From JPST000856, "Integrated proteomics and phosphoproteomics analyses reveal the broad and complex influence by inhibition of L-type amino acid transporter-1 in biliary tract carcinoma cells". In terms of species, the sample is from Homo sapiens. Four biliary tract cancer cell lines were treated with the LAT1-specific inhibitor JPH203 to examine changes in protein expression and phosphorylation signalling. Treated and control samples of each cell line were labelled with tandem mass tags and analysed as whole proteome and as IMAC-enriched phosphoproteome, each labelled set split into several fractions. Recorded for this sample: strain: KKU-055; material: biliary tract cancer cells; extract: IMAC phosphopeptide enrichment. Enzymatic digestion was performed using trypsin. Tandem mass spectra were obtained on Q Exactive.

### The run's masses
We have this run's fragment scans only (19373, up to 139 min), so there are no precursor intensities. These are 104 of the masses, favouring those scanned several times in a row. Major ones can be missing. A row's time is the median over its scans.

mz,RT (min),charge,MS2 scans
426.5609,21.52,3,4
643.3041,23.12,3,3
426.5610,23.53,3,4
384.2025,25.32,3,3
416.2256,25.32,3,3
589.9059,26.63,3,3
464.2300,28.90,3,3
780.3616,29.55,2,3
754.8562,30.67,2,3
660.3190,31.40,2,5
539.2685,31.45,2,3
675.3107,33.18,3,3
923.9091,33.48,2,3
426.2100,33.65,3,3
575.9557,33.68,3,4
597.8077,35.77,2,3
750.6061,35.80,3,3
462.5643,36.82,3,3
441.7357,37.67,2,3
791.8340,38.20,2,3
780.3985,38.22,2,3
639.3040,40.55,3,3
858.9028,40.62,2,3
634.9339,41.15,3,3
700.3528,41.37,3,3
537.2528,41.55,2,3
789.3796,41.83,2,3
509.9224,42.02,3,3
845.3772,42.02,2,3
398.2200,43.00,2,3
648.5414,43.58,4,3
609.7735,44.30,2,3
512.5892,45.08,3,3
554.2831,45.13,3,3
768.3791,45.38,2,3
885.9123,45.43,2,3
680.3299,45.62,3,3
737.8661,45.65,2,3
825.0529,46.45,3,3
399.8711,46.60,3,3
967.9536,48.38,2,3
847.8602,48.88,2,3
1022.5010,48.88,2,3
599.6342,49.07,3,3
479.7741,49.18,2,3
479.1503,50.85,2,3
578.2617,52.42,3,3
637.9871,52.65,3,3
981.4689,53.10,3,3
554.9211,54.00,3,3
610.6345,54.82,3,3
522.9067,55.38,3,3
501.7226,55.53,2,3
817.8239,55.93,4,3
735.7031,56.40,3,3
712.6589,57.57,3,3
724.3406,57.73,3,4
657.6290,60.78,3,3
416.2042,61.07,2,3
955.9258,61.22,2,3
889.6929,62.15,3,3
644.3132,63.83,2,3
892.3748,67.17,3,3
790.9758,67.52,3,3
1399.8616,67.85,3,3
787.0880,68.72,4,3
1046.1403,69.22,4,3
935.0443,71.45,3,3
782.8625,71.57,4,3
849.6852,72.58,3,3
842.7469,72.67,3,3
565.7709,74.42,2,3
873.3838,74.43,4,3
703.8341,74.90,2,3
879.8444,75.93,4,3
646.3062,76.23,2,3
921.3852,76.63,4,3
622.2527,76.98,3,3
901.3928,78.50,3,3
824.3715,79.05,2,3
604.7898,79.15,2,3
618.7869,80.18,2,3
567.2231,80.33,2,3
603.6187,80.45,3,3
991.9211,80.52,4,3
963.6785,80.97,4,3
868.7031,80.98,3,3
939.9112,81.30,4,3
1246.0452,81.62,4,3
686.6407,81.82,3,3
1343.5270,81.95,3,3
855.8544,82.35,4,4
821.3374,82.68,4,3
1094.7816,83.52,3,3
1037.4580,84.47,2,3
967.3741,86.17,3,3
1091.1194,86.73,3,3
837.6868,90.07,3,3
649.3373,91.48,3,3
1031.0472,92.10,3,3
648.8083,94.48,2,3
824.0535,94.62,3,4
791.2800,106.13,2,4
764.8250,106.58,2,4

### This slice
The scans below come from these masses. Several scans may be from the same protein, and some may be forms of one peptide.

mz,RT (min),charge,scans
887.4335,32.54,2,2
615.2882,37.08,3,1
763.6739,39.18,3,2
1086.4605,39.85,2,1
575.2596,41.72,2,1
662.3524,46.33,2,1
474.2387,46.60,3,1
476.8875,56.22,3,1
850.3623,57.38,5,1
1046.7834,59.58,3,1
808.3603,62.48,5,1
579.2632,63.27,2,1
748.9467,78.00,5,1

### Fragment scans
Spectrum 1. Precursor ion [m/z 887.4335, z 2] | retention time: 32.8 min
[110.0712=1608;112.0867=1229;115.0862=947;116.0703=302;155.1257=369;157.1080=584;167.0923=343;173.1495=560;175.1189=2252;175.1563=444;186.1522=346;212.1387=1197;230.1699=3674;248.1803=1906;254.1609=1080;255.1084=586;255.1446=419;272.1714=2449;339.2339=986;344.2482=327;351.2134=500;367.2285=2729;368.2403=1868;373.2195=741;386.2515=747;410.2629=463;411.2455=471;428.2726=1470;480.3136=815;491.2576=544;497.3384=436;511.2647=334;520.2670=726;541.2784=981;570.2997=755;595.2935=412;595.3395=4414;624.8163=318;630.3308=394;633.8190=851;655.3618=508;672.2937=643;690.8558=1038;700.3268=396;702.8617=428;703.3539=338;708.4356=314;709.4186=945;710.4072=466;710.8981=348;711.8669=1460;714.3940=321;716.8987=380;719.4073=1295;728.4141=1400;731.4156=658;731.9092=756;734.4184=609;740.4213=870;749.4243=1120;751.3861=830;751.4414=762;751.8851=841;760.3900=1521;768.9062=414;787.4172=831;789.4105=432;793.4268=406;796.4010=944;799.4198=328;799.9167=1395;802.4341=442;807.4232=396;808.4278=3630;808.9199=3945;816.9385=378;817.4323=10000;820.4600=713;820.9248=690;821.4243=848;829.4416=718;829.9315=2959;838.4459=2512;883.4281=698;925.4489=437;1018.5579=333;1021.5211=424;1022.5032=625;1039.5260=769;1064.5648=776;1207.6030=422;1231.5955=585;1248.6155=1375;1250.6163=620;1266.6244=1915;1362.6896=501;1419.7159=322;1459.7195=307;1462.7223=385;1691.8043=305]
Annotation: y1+ at 175.1189, y2+ at 272.1714, y3+ at 428.2726, b1+ at 367.2285, b2+ at 480.3136, b3+ at 595.3395, b4+ at 751.4414, b7+ at 1064.5648, y1-H2O+ at 157.1080, y2-H2O+ at 254.1609, y2-NH3+ at 255.1446, y3-H2O+ at 410.2629, y3-NH3+ at 411.2455, y8-H3PO4+ at 925.4489, y9-H3PO4++ at 541.2784, b4-NH3+ at 734.4184, b5-H2O+ at 820.4600, b9-H3PO4+ at 1248.6155, b9-H3PO4++ at 624.8163, b10-H3PO4++ at 702.8617, b11-H3PO4++ at 751.3861, a1+ at 339.2339, parent-H3PO4++ at 838.4459, imm H at 110.0712, imm R-NH3 at 112.0867, intact tag at 230.1699, b11-H3PO4++ isotope at 751.8851
Best hit: (tmt)-HLDRSPES(ph)DRPR
Conf.: 65%
Alternatives: (tmt)-HLDRS(ph)PESDRPR 35%

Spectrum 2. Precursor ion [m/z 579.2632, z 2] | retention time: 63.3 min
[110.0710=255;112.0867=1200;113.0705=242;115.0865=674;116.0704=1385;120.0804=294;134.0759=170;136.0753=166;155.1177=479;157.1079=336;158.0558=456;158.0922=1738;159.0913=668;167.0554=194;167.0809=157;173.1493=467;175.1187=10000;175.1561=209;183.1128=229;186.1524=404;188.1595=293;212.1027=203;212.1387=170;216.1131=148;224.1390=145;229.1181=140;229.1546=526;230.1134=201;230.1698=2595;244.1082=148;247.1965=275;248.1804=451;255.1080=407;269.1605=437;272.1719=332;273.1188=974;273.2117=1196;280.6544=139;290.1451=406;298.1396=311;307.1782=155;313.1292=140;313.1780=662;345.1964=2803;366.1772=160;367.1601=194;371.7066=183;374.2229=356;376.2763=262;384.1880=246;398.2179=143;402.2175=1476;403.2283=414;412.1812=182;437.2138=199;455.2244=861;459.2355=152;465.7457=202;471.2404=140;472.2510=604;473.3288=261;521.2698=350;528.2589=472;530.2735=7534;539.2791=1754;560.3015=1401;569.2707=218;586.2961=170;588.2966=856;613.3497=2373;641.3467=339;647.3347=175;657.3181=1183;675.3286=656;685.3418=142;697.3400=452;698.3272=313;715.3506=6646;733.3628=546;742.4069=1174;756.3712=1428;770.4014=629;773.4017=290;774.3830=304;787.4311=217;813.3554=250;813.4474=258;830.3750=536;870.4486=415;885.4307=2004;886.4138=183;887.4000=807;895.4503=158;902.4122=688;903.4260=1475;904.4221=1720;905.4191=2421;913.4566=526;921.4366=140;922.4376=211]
Annotation: y1+ at 175.1187, y2+ at 290.1451, y3+ at 403.2283, b1+ at 345.1964, b2+ at 402.2175, b3+ at 588.2966, y1-H2O+ at 157.1079, y1-NH3+ at 158.0922, y2-NH3+ at 273.1188, y4-H3PO4+ at 472.2510, y6-H3PO4+ at 715.3506, b4-H3PO4+ at 657.3181, b5-H3PO4+ at 770.4014, b6-H3PO4+ at 885.4307, a2+ at 374.2229, a3+ at 560.3015, parent-H3PO4++ at 530.2735, internal GW-CO at 216.1131, internal LD at 229.1181, internal GW at 244.1082, imm R-NH3 at 112.0867, imm W at 159.0913, intact tag at 230.1698
Best hit: (tmt)-DGWS(ph)LDR
Conf.: 99%

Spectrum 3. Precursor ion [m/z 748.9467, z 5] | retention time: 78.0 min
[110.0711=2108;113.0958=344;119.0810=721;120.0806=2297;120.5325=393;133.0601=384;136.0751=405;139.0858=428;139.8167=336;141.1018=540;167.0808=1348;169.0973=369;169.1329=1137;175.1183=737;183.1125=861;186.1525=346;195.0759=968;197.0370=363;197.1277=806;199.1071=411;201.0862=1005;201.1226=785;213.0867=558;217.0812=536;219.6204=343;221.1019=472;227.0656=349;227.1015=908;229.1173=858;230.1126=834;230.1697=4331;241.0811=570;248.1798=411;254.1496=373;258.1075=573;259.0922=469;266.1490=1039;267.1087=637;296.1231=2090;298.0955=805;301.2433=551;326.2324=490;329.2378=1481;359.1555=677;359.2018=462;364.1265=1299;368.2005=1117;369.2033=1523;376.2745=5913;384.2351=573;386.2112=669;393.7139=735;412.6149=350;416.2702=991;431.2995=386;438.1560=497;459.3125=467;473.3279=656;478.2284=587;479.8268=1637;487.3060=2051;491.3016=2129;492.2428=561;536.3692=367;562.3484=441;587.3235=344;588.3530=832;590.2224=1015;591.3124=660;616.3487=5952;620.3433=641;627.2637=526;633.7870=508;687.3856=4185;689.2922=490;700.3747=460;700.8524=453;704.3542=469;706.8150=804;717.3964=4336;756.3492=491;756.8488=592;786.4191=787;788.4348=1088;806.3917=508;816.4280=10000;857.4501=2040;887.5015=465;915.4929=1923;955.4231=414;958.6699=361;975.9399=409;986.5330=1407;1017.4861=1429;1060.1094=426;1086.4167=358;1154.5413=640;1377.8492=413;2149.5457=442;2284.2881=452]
Annotation: y1+ at 376.2745, y2+ at 491.3016, y3+ at 620.3433, y4+ at 717.3964, y4++ at 359.2018, y6+ at 955.4231, b1+ at 329.2378, b2+ at 416.2702, b3+ at 487.3060, b4+ at 616.3487, b5+ at 687.3856, b6+ at 816.4280, b7+ at 915.4929, b8+ at 986.5330, y4-NH3+ at 700.3747, y5-H3PO4+ at 786.4191, y5-H3PO4++ at 393.7139, y6-H3PO4+ at 857.4501, y7-H3PO4+ at 1017.4861, y8-H3PO4+ at 1154.5413, y10-H3PO4++ at 706.8150, y11-H3PO4++ at 756.3492, a1+ at 301.2433, a3+ at 459.3125, a4+ at 588.3530, a6+ at 788.4348, a7+ at 887.5015, internal AP-CO at 141.1018, internal AP at 169.0973, internal PV-CO at 169.1329, internal VT-H2O at 183.1125, internal PV at 197.1277, internal PE-CO at 199.1071, internal AE at 201.0862, internal VT at 201.1226, internal PE at 227.1015, internal EV at 229.1173, internal TQ at 230.1126, internal EE-H2O at 241.0811, internal QE at 258.1075, internal EE at 259.0922, internal EH at 267.1087, internal HC(cam) at 298.0955, internal TQE at 359.1555, internal PVS(ph) at 364.1265, internal PVS(ph)PE at 590.2224, internal PVS(ph)PEV at 689.2922, imm H at 110.0711, intact tag at 230.1697, y11-H3PO4++ isotope at 756.8488
Best hit: (tmt)-VSAEAEVAPVS(ph)PEVTQEVVEEHC(cam)AS(ph)PEDK(tmt)
Conf.: 85%
Alternatives: (tmt)-VSAEAEVAPVSPEVT(ph)QEVVEEHC(cam)AS(ph)PEDK(tmt) 15%

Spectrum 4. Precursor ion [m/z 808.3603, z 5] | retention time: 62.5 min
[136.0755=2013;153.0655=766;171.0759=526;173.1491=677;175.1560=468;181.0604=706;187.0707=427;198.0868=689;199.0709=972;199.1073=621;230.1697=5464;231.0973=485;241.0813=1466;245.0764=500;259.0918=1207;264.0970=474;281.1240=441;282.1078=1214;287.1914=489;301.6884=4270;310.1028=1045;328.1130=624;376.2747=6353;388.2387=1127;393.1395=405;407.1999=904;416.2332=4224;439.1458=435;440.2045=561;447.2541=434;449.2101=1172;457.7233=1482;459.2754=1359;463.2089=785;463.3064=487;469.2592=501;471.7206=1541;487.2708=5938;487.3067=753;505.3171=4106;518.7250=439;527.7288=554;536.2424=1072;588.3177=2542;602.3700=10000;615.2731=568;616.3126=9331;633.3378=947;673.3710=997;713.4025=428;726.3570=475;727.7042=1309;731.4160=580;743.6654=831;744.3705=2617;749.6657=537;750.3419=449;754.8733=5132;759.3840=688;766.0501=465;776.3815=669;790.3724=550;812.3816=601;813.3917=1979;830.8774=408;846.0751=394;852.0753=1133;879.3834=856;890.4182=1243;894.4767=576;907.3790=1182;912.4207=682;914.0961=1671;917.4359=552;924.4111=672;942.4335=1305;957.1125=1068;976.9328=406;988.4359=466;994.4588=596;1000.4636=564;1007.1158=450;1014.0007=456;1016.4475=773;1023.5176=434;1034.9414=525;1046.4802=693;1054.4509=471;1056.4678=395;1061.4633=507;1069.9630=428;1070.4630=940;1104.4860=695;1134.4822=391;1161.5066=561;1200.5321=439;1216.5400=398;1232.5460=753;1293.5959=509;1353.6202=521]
Annotation: y1+ at 376.2747, y2+ at 505.3171, y3+ at 602.3700, y3++ at 301.6884, y4+ at 731.4160, y5+ at 894.4767, y6+ at 1023.5176, y10++ at 754.8733, y11++ at 812.3816, y13++ at 912.4207, y14+++ at 727.7042, y15+++ at 766.0501, y17+++ at 852.0753, y18+++ at 890.4182, y19+++ at 914.0961, y20+++ at 957.1125, b1+ at 287.1914, b2+ at 416.2332, b3+ at 487.2708, b4+ at 616.3126, b5+ at 744.3705, y2-H2O+ at 487.3067, y4-H2O+ at 713.4025, b3-H2O+ at 469.2592, b5-H2O+ at 726.3570, b6-H3PO4+ at 813.3917, b7-H3PO4+ at 942.4335, b16-H2O++ at 1134.4822, b18-H3PO4++ at 1216.5400, a2+ at 388.2387, a3+ at 459.2754, a4+ at 588.3177, internal AD at 187.0707, internal EE-CO at 231.0973, internal EE-H2O at 241.0813, internal DE at 245.0764, internal EE at 259.0918, internal EDK(tmt)A at 673.3710, imm Y at 136.0755, intact tag at 230.1697
Best hit: (tmt)-GEAEQS(ph)EEEADEEDK(tmt)AEDAREEEYEPEK(tmt)
Conf.: 99%

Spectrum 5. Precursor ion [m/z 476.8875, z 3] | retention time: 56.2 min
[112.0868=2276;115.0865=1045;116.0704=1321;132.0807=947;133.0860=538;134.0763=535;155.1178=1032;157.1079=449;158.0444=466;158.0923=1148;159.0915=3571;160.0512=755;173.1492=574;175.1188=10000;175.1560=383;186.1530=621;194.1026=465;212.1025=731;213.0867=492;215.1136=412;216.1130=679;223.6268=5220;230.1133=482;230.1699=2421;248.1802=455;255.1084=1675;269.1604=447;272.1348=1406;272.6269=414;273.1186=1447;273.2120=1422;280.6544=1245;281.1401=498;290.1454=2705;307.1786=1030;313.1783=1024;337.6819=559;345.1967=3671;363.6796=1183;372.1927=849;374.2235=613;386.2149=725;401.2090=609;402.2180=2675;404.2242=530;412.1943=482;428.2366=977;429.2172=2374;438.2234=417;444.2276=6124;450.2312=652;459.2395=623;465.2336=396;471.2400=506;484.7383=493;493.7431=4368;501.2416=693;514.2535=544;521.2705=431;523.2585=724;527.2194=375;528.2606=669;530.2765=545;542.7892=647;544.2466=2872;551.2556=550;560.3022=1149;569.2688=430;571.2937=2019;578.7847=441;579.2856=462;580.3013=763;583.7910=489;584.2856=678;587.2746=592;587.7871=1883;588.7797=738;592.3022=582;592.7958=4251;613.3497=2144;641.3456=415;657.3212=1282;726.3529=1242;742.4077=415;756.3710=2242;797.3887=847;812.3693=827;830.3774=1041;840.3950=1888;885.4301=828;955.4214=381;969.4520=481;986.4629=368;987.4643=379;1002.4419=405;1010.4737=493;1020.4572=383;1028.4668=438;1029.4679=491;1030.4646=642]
Compared with scan 2, the neutral mass is about 271.13 Da heavier. Shared peaks include that scan's b1+, b2+, y1+ and y2+.
Annotation: y1+ at 175.1188, y2+ at 290.1454, y3++ at 223.6268, y4++ at 281.1401, y5++ at 337.6819, b1+ at 345.1967, b2+ at 402.2180, y1-H2O+ at 157.1079, y1-NH3+ at 158.0923, y2-H2O+ at 272.1348, y2-NH3+ at 273.1186, y3-H2O+ at 428.2366, y3-NH3+ at 429.2172, y3-NH3++ at 215.1136, y4-NH3+ at 544.2466, y4-NH3++ at 272.6269, y6-H3PO4++ at 372.1927, y7-H3PO4++ at 465.2336, y8-H3PO4++ at 493.7431, b4-H3PO4+ at 657.3212, b6-H3PO4+ at 885.4301, b7-H3PO4++ at 521.2705, b8-H3PO4++ at 578.7847, a2+ at 374.2235, a3+ at 560.3022, parent-H3PO4+++ at 444.2276, imm R-NH3 at 112.0868, imm W at 159.0915, intact tag at 230.1699, b8-H3PO4++ isotope at 579.2856
Best hit: (tmt)-DGWS(ph)LDRDR
Conf.: 99%

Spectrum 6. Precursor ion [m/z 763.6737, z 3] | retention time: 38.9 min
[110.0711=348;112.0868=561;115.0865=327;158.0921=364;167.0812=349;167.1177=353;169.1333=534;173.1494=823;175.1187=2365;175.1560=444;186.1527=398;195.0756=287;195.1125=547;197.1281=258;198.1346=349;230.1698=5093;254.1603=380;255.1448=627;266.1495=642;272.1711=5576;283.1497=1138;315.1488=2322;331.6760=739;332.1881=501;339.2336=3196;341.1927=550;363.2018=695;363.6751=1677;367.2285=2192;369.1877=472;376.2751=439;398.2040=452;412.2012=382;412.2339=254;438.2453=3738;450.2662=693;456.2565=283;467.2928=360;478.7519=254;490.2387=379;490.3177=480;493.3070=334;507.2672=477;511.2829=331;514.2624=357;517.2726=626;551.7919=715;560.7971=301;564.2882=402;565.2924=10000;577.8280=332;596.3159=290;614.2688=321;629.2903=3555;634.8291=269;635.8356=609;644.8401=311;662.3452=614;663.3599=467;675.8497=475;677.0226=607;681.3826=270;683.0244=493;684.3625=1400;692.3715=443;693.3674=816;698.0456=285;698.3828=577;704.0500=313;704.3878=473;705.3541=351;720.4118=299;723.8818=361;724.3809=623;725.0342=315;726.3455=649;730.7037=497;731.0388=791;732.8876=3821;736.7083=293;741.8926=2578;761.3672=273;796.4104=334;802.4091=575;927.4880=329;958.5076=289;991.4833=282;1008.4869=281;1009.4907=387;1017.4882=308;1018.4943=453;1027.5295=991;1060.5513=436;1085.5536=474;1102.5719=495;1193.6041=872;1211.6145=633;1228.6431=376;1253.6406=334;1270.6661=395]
Annotation: y1+ at 175.1187, y2+ at 272.1711, b1+ at 367.2285, b2+ at 514.2624, b3+ at 629.2903, b3++ at 315.1488, b4+ at 726.3455, b4++ at 363.6751, b5++ at 412.2012, b7+ at 991.4833, y1-NH3+ at 158.0921, y2-H2O+ at 254.1603, y2-NH3+ at 255.1448, y3-H3PO4+ at 341.1927, y4-H3PO4+ at 438.2453, b2-CH4SO+ at 450.2662, b3-CH4SO+ at 565.2924, b4-CH4SO+ at 662.3452, b7-CH4SO+ at 927.4880, a1+ at 339.2336, internal PPA at 266.1495, internal PPPA at 363.2018, internal PVQDR at 596.3159, imm H at 110.0711, imm R-NH3 at 112.0868, intact tag at 230.1698
Best hit: (tmt)-HM(ox)DPPPAPVQDRS(ph)PS(ph)PR
Conf.: 99%

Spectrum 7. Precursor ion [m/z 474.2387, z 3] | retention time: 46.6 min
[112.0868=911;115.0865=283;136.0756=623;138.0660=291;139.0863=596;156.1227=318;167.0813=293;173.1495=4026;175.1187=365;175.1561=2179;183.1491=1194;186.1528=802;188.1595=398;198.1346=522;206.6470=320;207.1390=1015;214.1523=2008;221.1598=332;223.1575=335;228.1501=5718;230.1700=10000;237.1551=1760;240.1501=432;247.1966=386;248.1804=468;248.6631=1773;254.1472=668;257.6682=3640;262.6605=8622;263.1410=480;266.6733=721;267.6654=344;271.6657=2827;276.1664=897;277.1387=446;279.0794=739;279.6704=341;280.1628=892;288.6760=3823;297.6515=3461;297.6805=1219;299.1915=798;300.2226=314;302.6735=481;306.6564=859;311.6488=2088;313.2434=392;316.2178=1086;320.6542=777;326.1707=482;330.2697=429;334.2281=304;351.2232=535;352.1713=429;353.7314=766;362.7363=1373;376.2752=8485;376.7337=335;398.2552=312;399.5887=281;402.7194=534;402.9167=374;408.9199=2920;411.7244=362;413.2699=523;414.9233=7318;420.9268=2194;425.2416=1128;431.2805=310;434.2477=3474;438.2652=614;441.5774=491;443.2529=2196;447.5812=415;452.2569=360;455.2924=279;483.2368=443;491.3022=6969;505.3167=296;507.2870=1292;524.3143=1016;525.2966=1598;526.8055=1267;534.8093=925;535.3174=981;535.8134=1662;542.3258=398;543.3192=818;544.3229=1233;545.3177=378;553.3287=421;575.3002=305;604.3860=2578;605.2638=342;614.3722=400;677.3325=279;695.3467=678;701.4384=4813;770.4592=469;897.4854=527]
Annotation: y1+ at 376.2752, y2+ at 491.3022, y3+ at 604.3860, y4+ at 701.4384, y4++ at 351.2232, b2++ at 277.1387, y5-H3PO4+ at 770.4592, b2-H3PO4+ at 455.2924, b2-H3PO4++ at 228.1501, b3-H3PO4++ at 311.6488, parent-H3PO4+++ at 441.5774, internal PLD at 326.1707, imm R-NH3 at 112.0868, intact tag at 230.1700
Best hit: (tmt)-S(ph)RS(ph)PLDK(tmt)
Conf.: 99%

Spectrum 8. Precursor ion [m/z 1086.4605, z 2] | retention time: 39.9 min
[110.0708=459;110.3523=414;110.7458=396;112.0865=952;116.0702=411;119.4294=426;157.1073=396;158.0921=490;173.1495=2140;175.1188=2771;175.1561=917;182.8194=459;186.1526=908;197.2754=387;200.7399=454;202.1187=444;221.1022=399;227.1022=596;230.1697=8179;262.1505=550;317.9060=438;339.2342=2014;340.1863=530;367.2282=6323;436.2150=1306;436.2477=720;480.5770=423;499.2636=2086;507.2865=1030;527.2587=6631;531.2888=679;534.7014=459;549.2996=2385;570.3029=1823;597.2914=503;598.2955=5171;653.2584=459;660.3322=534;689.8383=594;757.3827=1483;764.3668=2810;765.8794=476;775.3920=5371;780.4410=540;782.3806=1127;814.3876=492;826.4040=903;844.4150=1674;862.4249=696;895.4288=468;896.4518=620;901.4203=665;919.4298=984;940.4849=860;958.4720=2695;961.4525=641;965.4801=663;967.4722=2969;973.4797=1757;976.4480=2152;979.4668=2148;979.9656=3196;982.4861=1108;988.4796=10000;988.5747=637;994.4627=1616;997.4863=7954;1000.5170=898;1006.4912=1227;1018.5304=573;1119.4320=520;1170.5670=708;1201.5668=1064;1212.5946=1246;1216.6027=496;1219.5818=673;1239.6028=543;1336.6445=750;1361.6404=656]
Annotation: y1+ at 175.1188, y2+ at 262.1505, y4+ at 436.2150, y5+ at 549.2996, y7+ at 775.3920, b1+ at 367.2282, b2+ at 527.2587, b3+ at 598.2955, y1-H2O+ at 157.1073, y1-NH3+ at 158.0921, y5-H2O+ at 531.2888, y6-H2O+ at 660.3322, y7-H2O+ at 757.3827, y8-H3PO4+ at 844.4150, y9-H3PO4+ at 1000.5170, y11-H3PO4+ at 1212.5946, b5-H3PO4+ at 764.3668, b7-H3PO4+ at 976.4480, a1+ at 339.2342, a2+ at 499.2636, a3+ at 570.3029, internal PEL at 340.1863, imm H at 110.0708, imm R-NH3 at 112.0865, intact tag at 230.1697
Best hit: (tmt)-HC(cam)APS(ph)PDRS(ph)PELSSSR
Conf.: 98%

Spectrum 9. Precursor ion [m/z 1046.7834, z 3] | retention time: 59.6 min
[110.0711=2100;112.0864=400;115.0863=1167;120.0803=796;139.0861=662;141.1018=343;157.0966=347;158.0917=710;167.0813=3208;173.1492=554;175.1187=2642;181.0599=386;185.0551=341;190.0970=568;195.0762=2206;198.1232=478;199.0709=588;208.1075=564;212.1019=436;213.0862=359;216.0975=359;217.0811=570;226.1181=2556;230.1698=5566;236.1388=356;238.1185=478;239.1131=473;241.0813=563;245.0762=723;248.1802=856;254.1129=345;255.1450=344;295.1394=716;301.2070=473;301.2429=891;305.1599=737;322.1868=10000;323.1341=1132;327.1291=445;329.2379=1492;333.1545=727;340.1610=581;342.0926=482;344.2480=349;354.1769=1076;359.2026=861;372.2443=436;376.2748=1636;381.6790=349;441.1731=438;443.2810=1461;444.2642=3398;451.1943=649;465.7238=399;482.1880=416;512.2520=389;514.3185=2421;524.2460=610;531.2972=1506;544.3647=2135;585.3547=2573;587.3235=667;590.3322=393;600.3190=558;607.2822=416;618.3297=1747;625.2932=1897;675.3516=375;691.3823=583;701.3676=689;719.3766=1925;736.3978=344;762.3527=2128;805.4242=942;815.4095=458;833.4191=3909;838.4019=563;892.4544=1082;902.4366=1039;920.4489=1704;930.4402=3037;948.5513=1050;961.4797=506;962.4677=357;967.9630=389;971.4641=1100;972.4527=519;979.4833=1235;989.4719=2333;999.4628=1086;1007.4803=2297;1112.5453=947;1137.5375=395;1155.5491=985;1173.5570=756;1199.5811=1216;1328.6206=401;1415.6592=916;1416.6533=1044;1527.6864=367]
Annotation: y1+ at 175.1187, y2+ at 322.1868, y4+ at 524.2460, y5+ at 625.2932, y6+ at 762.3527, y6++ at 381.6790, y8+ at 930.4402, y8++ at 465.7238, b1+ at 329.2379, b2+ at 444.2642, b3+ at 531.2972, b4+ at 618.3297, b5+ at 719.3766, b6+ at 833.4191, b7+ at 920.4489, b8+ at 1007.4803, y1-NH3+ at 158.0917, y2-NH3+ at 305.1599, y4-NH3++ at 254.1129, y5-H2O+ at 607.2822, y9-H3PO4+ at 999.4628, y10-H3PO4+ at 1112.5453, y11-H3PO4+ at 1199.5811, y12-H3PO4+ at 1328.6206, y13-H3PO4+ at 1415.6592, b4-H2O+ at 600.3190, b5-H2O+ at 701.3676, b6-H2O+ at 815.4095, b7-H2O+ at 902.4366, b8-H2O+ at 989.4719, b10-H3PO4+ at 1173.5570, a1+ at 301.2429, a4+ at 590.3322, a5+ at 691.3823, a6+ at 805.4242, a7+ at 892.4544, a8+ at 979.4833, internal PQ-CO at 198.1232, internal SE-H2O at 199.0709, internal TN at 216.0975, internal SE at 217.0811, internal PQ at 226.1181, internal HT at 239.1131, internal PQQ at 354.1769, internal HTSD at 441.1731, imm H at 110.0711, imm R-NH3 at 112.0864, imm F at 120.0803, intact tag at 230.1698, y13-H3PO4+ isotope at 1416.6533
Best hit: (tmt)-VDSSTNSSPS(ph)PQQSESLS(ph)PAHTSDFR via the M+1 peak
Conf.: 90%

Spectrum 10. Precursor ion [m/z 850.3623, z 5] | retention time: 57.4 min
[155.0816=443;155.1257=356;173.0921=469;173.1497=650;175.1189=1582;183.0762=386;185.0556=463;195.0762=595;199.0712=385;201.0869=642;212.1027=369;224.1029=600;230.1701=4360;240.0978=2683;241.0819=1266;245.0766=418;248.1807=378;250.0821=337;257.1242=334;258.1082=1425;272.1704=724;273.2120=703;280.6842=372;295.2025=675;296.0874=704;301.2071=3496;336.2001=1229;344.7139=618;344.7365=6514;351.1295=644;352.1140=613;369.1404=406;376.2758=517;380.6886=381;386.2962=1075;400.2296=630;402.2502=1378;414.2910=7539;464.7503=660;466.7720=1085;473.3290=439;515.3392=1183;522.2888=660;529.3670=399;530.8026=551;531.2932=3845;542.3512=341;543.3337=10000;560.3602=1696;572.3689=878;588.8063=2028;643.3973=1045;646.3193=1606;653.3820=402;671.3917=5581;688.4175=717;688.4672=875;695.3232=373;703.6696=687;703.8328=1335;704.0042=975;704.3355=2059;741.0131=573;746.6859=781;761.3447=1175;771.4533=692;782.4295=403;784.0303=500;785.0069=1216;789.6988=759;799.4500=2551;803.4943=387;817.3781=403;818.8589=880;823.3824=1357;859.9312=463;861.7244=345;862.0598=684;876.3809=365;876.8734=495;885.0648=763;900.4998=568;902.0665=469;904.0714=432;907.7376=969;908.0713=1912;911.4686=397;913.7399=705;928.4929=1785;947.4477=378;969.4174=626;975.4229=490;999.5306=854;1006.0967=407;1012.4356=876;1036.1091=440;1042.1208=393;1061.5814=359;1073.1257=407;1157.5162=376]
Annotation: y1+ at 175.1189, y3++ at 295.2025, y4+ at 688.4672, y4++ at 344.7365, y5+ at 803.4943, y5++ at 402.2502, y6++ at 466.7720, y7+ at 1061.5814, y7++ at 531.2932, y8++ at 588.8063, y9++ at 646.3193, y10++ at 703.8328, y11++ at 761.3447, y12++ at 818.8589, y13++ at 876.3809, y14+++ at 703.6696, y15+++ at 746.6859, y16+++ at 789.6988, y17+++ at 823.3824, y18+++ at 861.7244, b1+ at 301.2071, b2+ at 414.2910, b3+ at 543.3337, b4+ at 671.3917, b5+ at 799.4500, b6+ at 928.4929, b7+ at 999.5306, y3-NH3+ at 572.3689, y7-H2O++ at 522.2888, y10-NH3++ at 695.3232, b4-H2O+ at 653.3820, b5-NH3+ at 782.4295, b6-NH3+ at 911.4686, a1+ at 273.2120, a2+ at 386.2962, a3+ at 515.3392, a4+ at 643.3973, a5+ at 771.4533, a6+ at 900.4998, internal EA-CO at 173.0921, internal EA-H2O at 183.0762, internal EA at 201.0869, internal EQ-H2O at 240.0978, internal DE at 245.0766, internal QQ at 257.1242, internal EQ at 258.1082, intact tag at 230.1701, y14+++ isotope at 704.0042, y14+++ 2nd isotope at 704.3355, y18+++ isotope at 862.0598
Best hit: (tmt)-ALEQQEAES(ph)DS(ph)SDTEEK(tmt)DDDDDDEEDVGK(tmt)R via the M+1 peak
Conf.: 25%
Alternatives: (tmt)-ALEQQEAES(ph)DSS(ph)DTEEK(tmt)DDDDDDEEDVGK(tmt)R via the M+1 peak 25%; (tmt)-ALEQQEAESDS(ph)S(ph)DTEEK(tmt)DDDDDDEEDVGK(tmt)R via the M+1 peak 15%; (tmt)-ALEQQEAES(ph)DSSDT(ph)EEK(tmt)DDDDDDEEDVGK(tmt)R via the M+1 peak 15%

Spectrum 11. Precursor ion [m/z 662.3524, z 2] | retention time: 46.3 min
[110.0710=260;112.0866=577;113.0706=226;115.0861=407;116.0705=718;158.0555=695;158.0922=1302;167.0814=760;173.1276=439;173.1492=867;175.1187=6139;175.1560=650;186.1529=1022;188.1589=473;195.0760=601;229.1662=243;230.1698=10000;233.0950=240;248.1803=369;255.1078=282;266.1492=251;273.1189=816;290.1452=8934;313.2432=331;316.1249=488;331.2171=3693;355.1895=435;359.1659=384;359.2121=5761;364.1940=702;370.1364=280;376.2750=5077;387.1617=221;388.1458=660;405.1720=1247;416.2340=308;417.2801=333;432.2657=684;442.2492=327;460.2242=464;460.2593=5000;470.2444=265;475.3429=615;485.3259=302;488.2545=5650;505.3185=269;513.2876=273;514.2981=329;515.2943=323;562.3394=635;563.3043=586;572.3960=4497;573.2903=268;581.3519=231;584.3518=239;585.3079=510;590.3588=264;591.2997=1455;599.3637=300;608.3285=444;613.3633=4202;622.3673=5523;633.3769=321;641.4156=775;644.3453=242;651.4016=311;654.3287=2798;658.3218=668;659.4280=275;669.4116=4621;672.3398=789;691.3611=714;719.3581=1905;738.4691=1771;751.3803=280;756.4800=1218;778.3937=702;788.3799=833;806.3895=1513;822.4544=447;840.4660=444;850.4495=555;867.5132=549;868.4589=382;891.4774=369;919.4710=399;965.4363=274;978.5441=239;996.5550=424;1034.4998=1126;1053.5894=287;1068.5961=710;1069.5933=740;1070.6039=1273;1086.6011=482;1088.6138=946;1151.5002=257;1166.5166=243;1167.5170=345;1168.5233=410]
Annotation: y1+ at 376.2750, y2+ at 475.3429, y3+ at 572.3960, b1+ at 359.2121, b2+ at 488.2545, b3+ at 585.3079, y4-H3PO4+ at 641.4156, y5-H3PO4+ at 738.4691, y6-H3PO4+ at 867.5132, b2-H2O+ at 470.2444, b4-H3PO4+ at 654.3287, b5-H3PO4+ at 751.3803, b6-H3PO4+ at 850.4495, a1+ at 331.2171, a2+ at 460.2593, parent-H3PO4++ at 613.3633, intact tag at 230.1698
Best hit: (tmt)-EEPS(ph)PVK(tmt)
Conf.: 99%

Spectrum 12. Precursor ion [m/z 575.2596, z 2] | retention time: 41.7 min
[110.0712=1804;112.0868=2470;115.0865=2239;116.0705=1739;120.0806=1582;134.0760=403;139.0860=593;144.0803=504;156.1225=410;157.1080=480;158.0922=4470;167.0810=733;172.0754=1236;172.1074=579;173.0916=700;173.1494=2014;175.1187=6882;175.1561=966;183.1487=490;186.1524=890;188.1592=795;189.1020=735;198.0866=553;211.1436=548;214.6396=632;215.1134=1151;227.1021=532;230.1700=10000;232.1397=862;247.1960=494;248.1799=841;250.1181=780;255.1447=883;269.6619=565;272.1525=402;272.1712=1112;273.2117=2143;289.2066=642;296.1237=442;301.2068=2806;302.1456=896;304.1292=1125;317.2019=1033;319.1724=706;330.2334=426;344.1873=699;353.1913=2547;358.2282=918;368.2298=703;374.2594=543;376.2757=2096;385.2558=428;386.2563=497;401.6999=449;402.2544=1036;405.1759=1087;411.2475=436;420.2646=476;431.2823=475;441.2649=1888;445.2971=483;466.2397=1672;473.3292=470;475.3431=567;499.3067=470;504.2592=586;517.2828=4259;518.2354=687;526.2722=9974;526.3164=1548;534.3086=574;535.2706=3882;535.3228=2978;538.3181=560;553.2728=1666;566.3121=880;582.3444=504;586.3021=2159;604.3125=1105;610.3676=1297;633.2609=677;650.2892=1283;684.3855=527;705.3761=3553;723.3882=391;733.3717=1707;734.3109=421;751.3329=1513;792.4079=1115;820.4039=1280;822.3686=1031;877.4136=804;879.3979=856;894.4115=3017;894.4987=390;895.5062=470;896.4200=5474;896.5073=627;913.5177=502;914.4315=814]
Annotation: y1+ at 175.1187, y2+ at 232.1397, y3+ at 319.1724, y4+ at 466.2397, b1+ at 301.2068, b2+ at 402.2544, b3+ at 517.2828, y1-H2O+ at 157.1080, y1-NH3+ at 158.0922, y2-NH3+ at 215.1134, y3-NH3+ at 302.1456, y6-H3PO4+ at 650.2892, y7-H3PO4+ at 751.3329, b4-H3PO4+ at 586.3021, b5-H3PO4+ at 733.3717, b6-H3PO4+ at 820.4039, a1+ at 273.2117, a2+ at 374.2594, parent-H3PO4++ at 526.2722, imm R-NH3 at 112.0868, imm F at 120.0806, intact tag at 230.1700
Best hit: (tmt)-ATDS(ph)FSGR
Conf.: 98%

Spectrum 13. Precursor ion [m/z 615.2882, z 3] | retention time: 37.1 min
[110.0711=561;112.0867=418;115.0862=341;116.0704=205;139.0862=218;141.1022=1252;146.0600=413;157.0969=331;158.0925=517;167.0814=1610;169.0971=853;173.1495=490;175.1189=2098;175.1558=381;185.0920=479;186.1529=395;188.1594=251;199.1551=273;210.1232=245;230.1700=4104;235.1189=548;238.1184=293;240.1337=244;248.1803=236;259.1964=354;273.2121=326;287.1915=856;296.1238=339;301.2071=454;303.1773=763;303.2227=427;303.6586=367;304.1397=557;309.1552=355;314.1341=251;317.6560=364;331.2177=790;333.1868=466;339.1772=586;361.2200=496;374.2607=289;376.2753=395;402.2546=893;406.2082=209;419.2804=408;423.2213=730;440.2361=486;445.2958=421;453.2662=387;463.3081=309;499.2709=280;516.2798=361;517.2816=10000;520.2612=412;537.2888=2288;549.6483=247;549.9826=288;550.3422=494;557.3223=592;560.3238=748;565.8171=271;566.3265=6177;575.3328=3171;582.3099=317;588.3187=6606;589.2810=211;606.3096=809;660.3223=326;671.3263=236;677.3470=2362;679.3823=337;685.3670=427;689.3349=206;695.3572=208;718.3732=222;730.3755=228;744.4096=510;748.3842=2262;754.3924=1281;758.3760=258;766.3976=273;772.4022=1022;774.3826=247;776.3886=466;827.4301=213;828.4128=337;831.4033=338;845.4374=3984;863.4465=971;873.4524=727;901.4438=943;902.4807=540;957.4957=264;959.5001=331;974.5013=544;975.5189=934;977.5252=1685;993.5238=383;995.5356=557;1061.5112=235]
Annotation: y1+ at 175.1189, y2+ at 303.1773, y3+ at 440.2361, y4+ at 537.2888, b1+ at 331.2177, b2+ at 402.2546, b3+ at 517.2816, b4+ at 588.3187, b5+ at 685.3670, b6+ at 772.4022, b7+ at 901.4438, y1-NH3+ at 158.0925, y4-NH3+ at 520.2612, y5-H3PO4+ at 606.3096, y5-H3PO4++ at 303.6586, y6-H3PO4+ at 677.3470, y6-H3PO4++ at 339.1772, y7-H3PO4+ at 748.3842, y8-H3PO4+ at 845.4374, y8-H3PO4++ at 423.2213, y10-H3PO4+ at 1061.5112, b3-H2O+ at 499.2709, b6-H2O+ at 754.3924, a1+ at 303.2227, a2+ at 374.2607, a4+ at 560.3238, a6+ at 744.4096, a7+ at 873.4524, internal AP-CO at 141.1022, internal PS-CO at 157.0969, internal PS-H2O at 167.0814, internal AP at 169.0971, internal PS at 185.0920, internal PH at 235.1189, internal PAA at 240.1337, internal PSE-H2O at 296.1238, internal PSE at 314.1341, imm H at 110.0711, imm R-NH3 at 112.0867, intact tag at 230.1700
Best hit: (tmt)-TADAPSEPAAS(ph)PHQR
Conf.: 99%

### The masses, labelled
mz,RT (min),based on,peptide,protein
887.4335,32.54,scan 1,(tmt)-HLDRSPES(ph)DRPR (site uncertain),RBM15
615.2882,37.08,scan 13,(tmt)-TADAPSEPAAS(ph)PHQR,FAM171A1
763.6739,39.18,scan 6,(tmt)-HM(ox)DPPPAPVQDRS(ph)PS(ph)PR,MAP1B
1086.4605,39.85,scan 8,(tmt)-HC(cam)APS(ph)PDRS(ph)PELSSSR,RBM15
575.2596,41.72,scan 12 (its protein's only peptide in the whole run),(tmt)-ATDS(ph)FSGR,MKNK2 (rests on one peptide)
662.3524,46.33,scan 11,(tmt)-EEPS(ph)PVK(tmt),MAP1B
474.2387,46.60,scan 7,(tmt)-S(ph)RS(ph)PLDK(tmt),RBM15
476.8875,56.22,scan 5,(tmt)-DGWS(ph)LDRDR,RBM15
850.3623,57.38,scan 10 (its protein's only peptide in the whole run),(tmt)-ALEQQEAES(ph)DS(ph)SDTEEK(tmt)DDDDDDEEDVGK(tmt)R via the M+1 peak (only a guess),"MAK16, if the peptide is right (rests on one peptide)"
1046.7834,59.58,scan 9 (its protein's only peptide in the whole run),(tmt)-VDSSTNSSPS(ph)PQQSESLS(ph)PAHTSDFR via the M+1 peak,BCL7B (rests on one peptide)
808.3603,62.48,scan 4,(tmt)-GEAEQS(ph)EEEADEEDK(tmt)AEDAREEEYEPEK(tmt),MAP1B
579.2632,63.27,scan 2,(tmt)-DGWS(ph)LDR,RBM15
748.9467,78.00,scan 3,(tmt)-VSAEAEVAPVS(ph)PEVTQEVVEEHC(cam)AS(ph)PEDK(tmt) (site uncertain),MAP1B

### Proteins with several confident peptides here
- Scans 1, 2, 5, 7 and 8: 5 peptides of RNA-binding protein 15 (RBM15, Q96T37). These scans cover residues 257-263, 619-627, 652-663 and 666-681 of its 977 residues.
- Scans 3, 4, 6 and 11: 4 peptides of Microtubule-associated protein 1B (MAP1B, P46821). These scans cover residues 611-617, 1011-1038, 1288-1316 and 2197-2213 of its 2468 residues.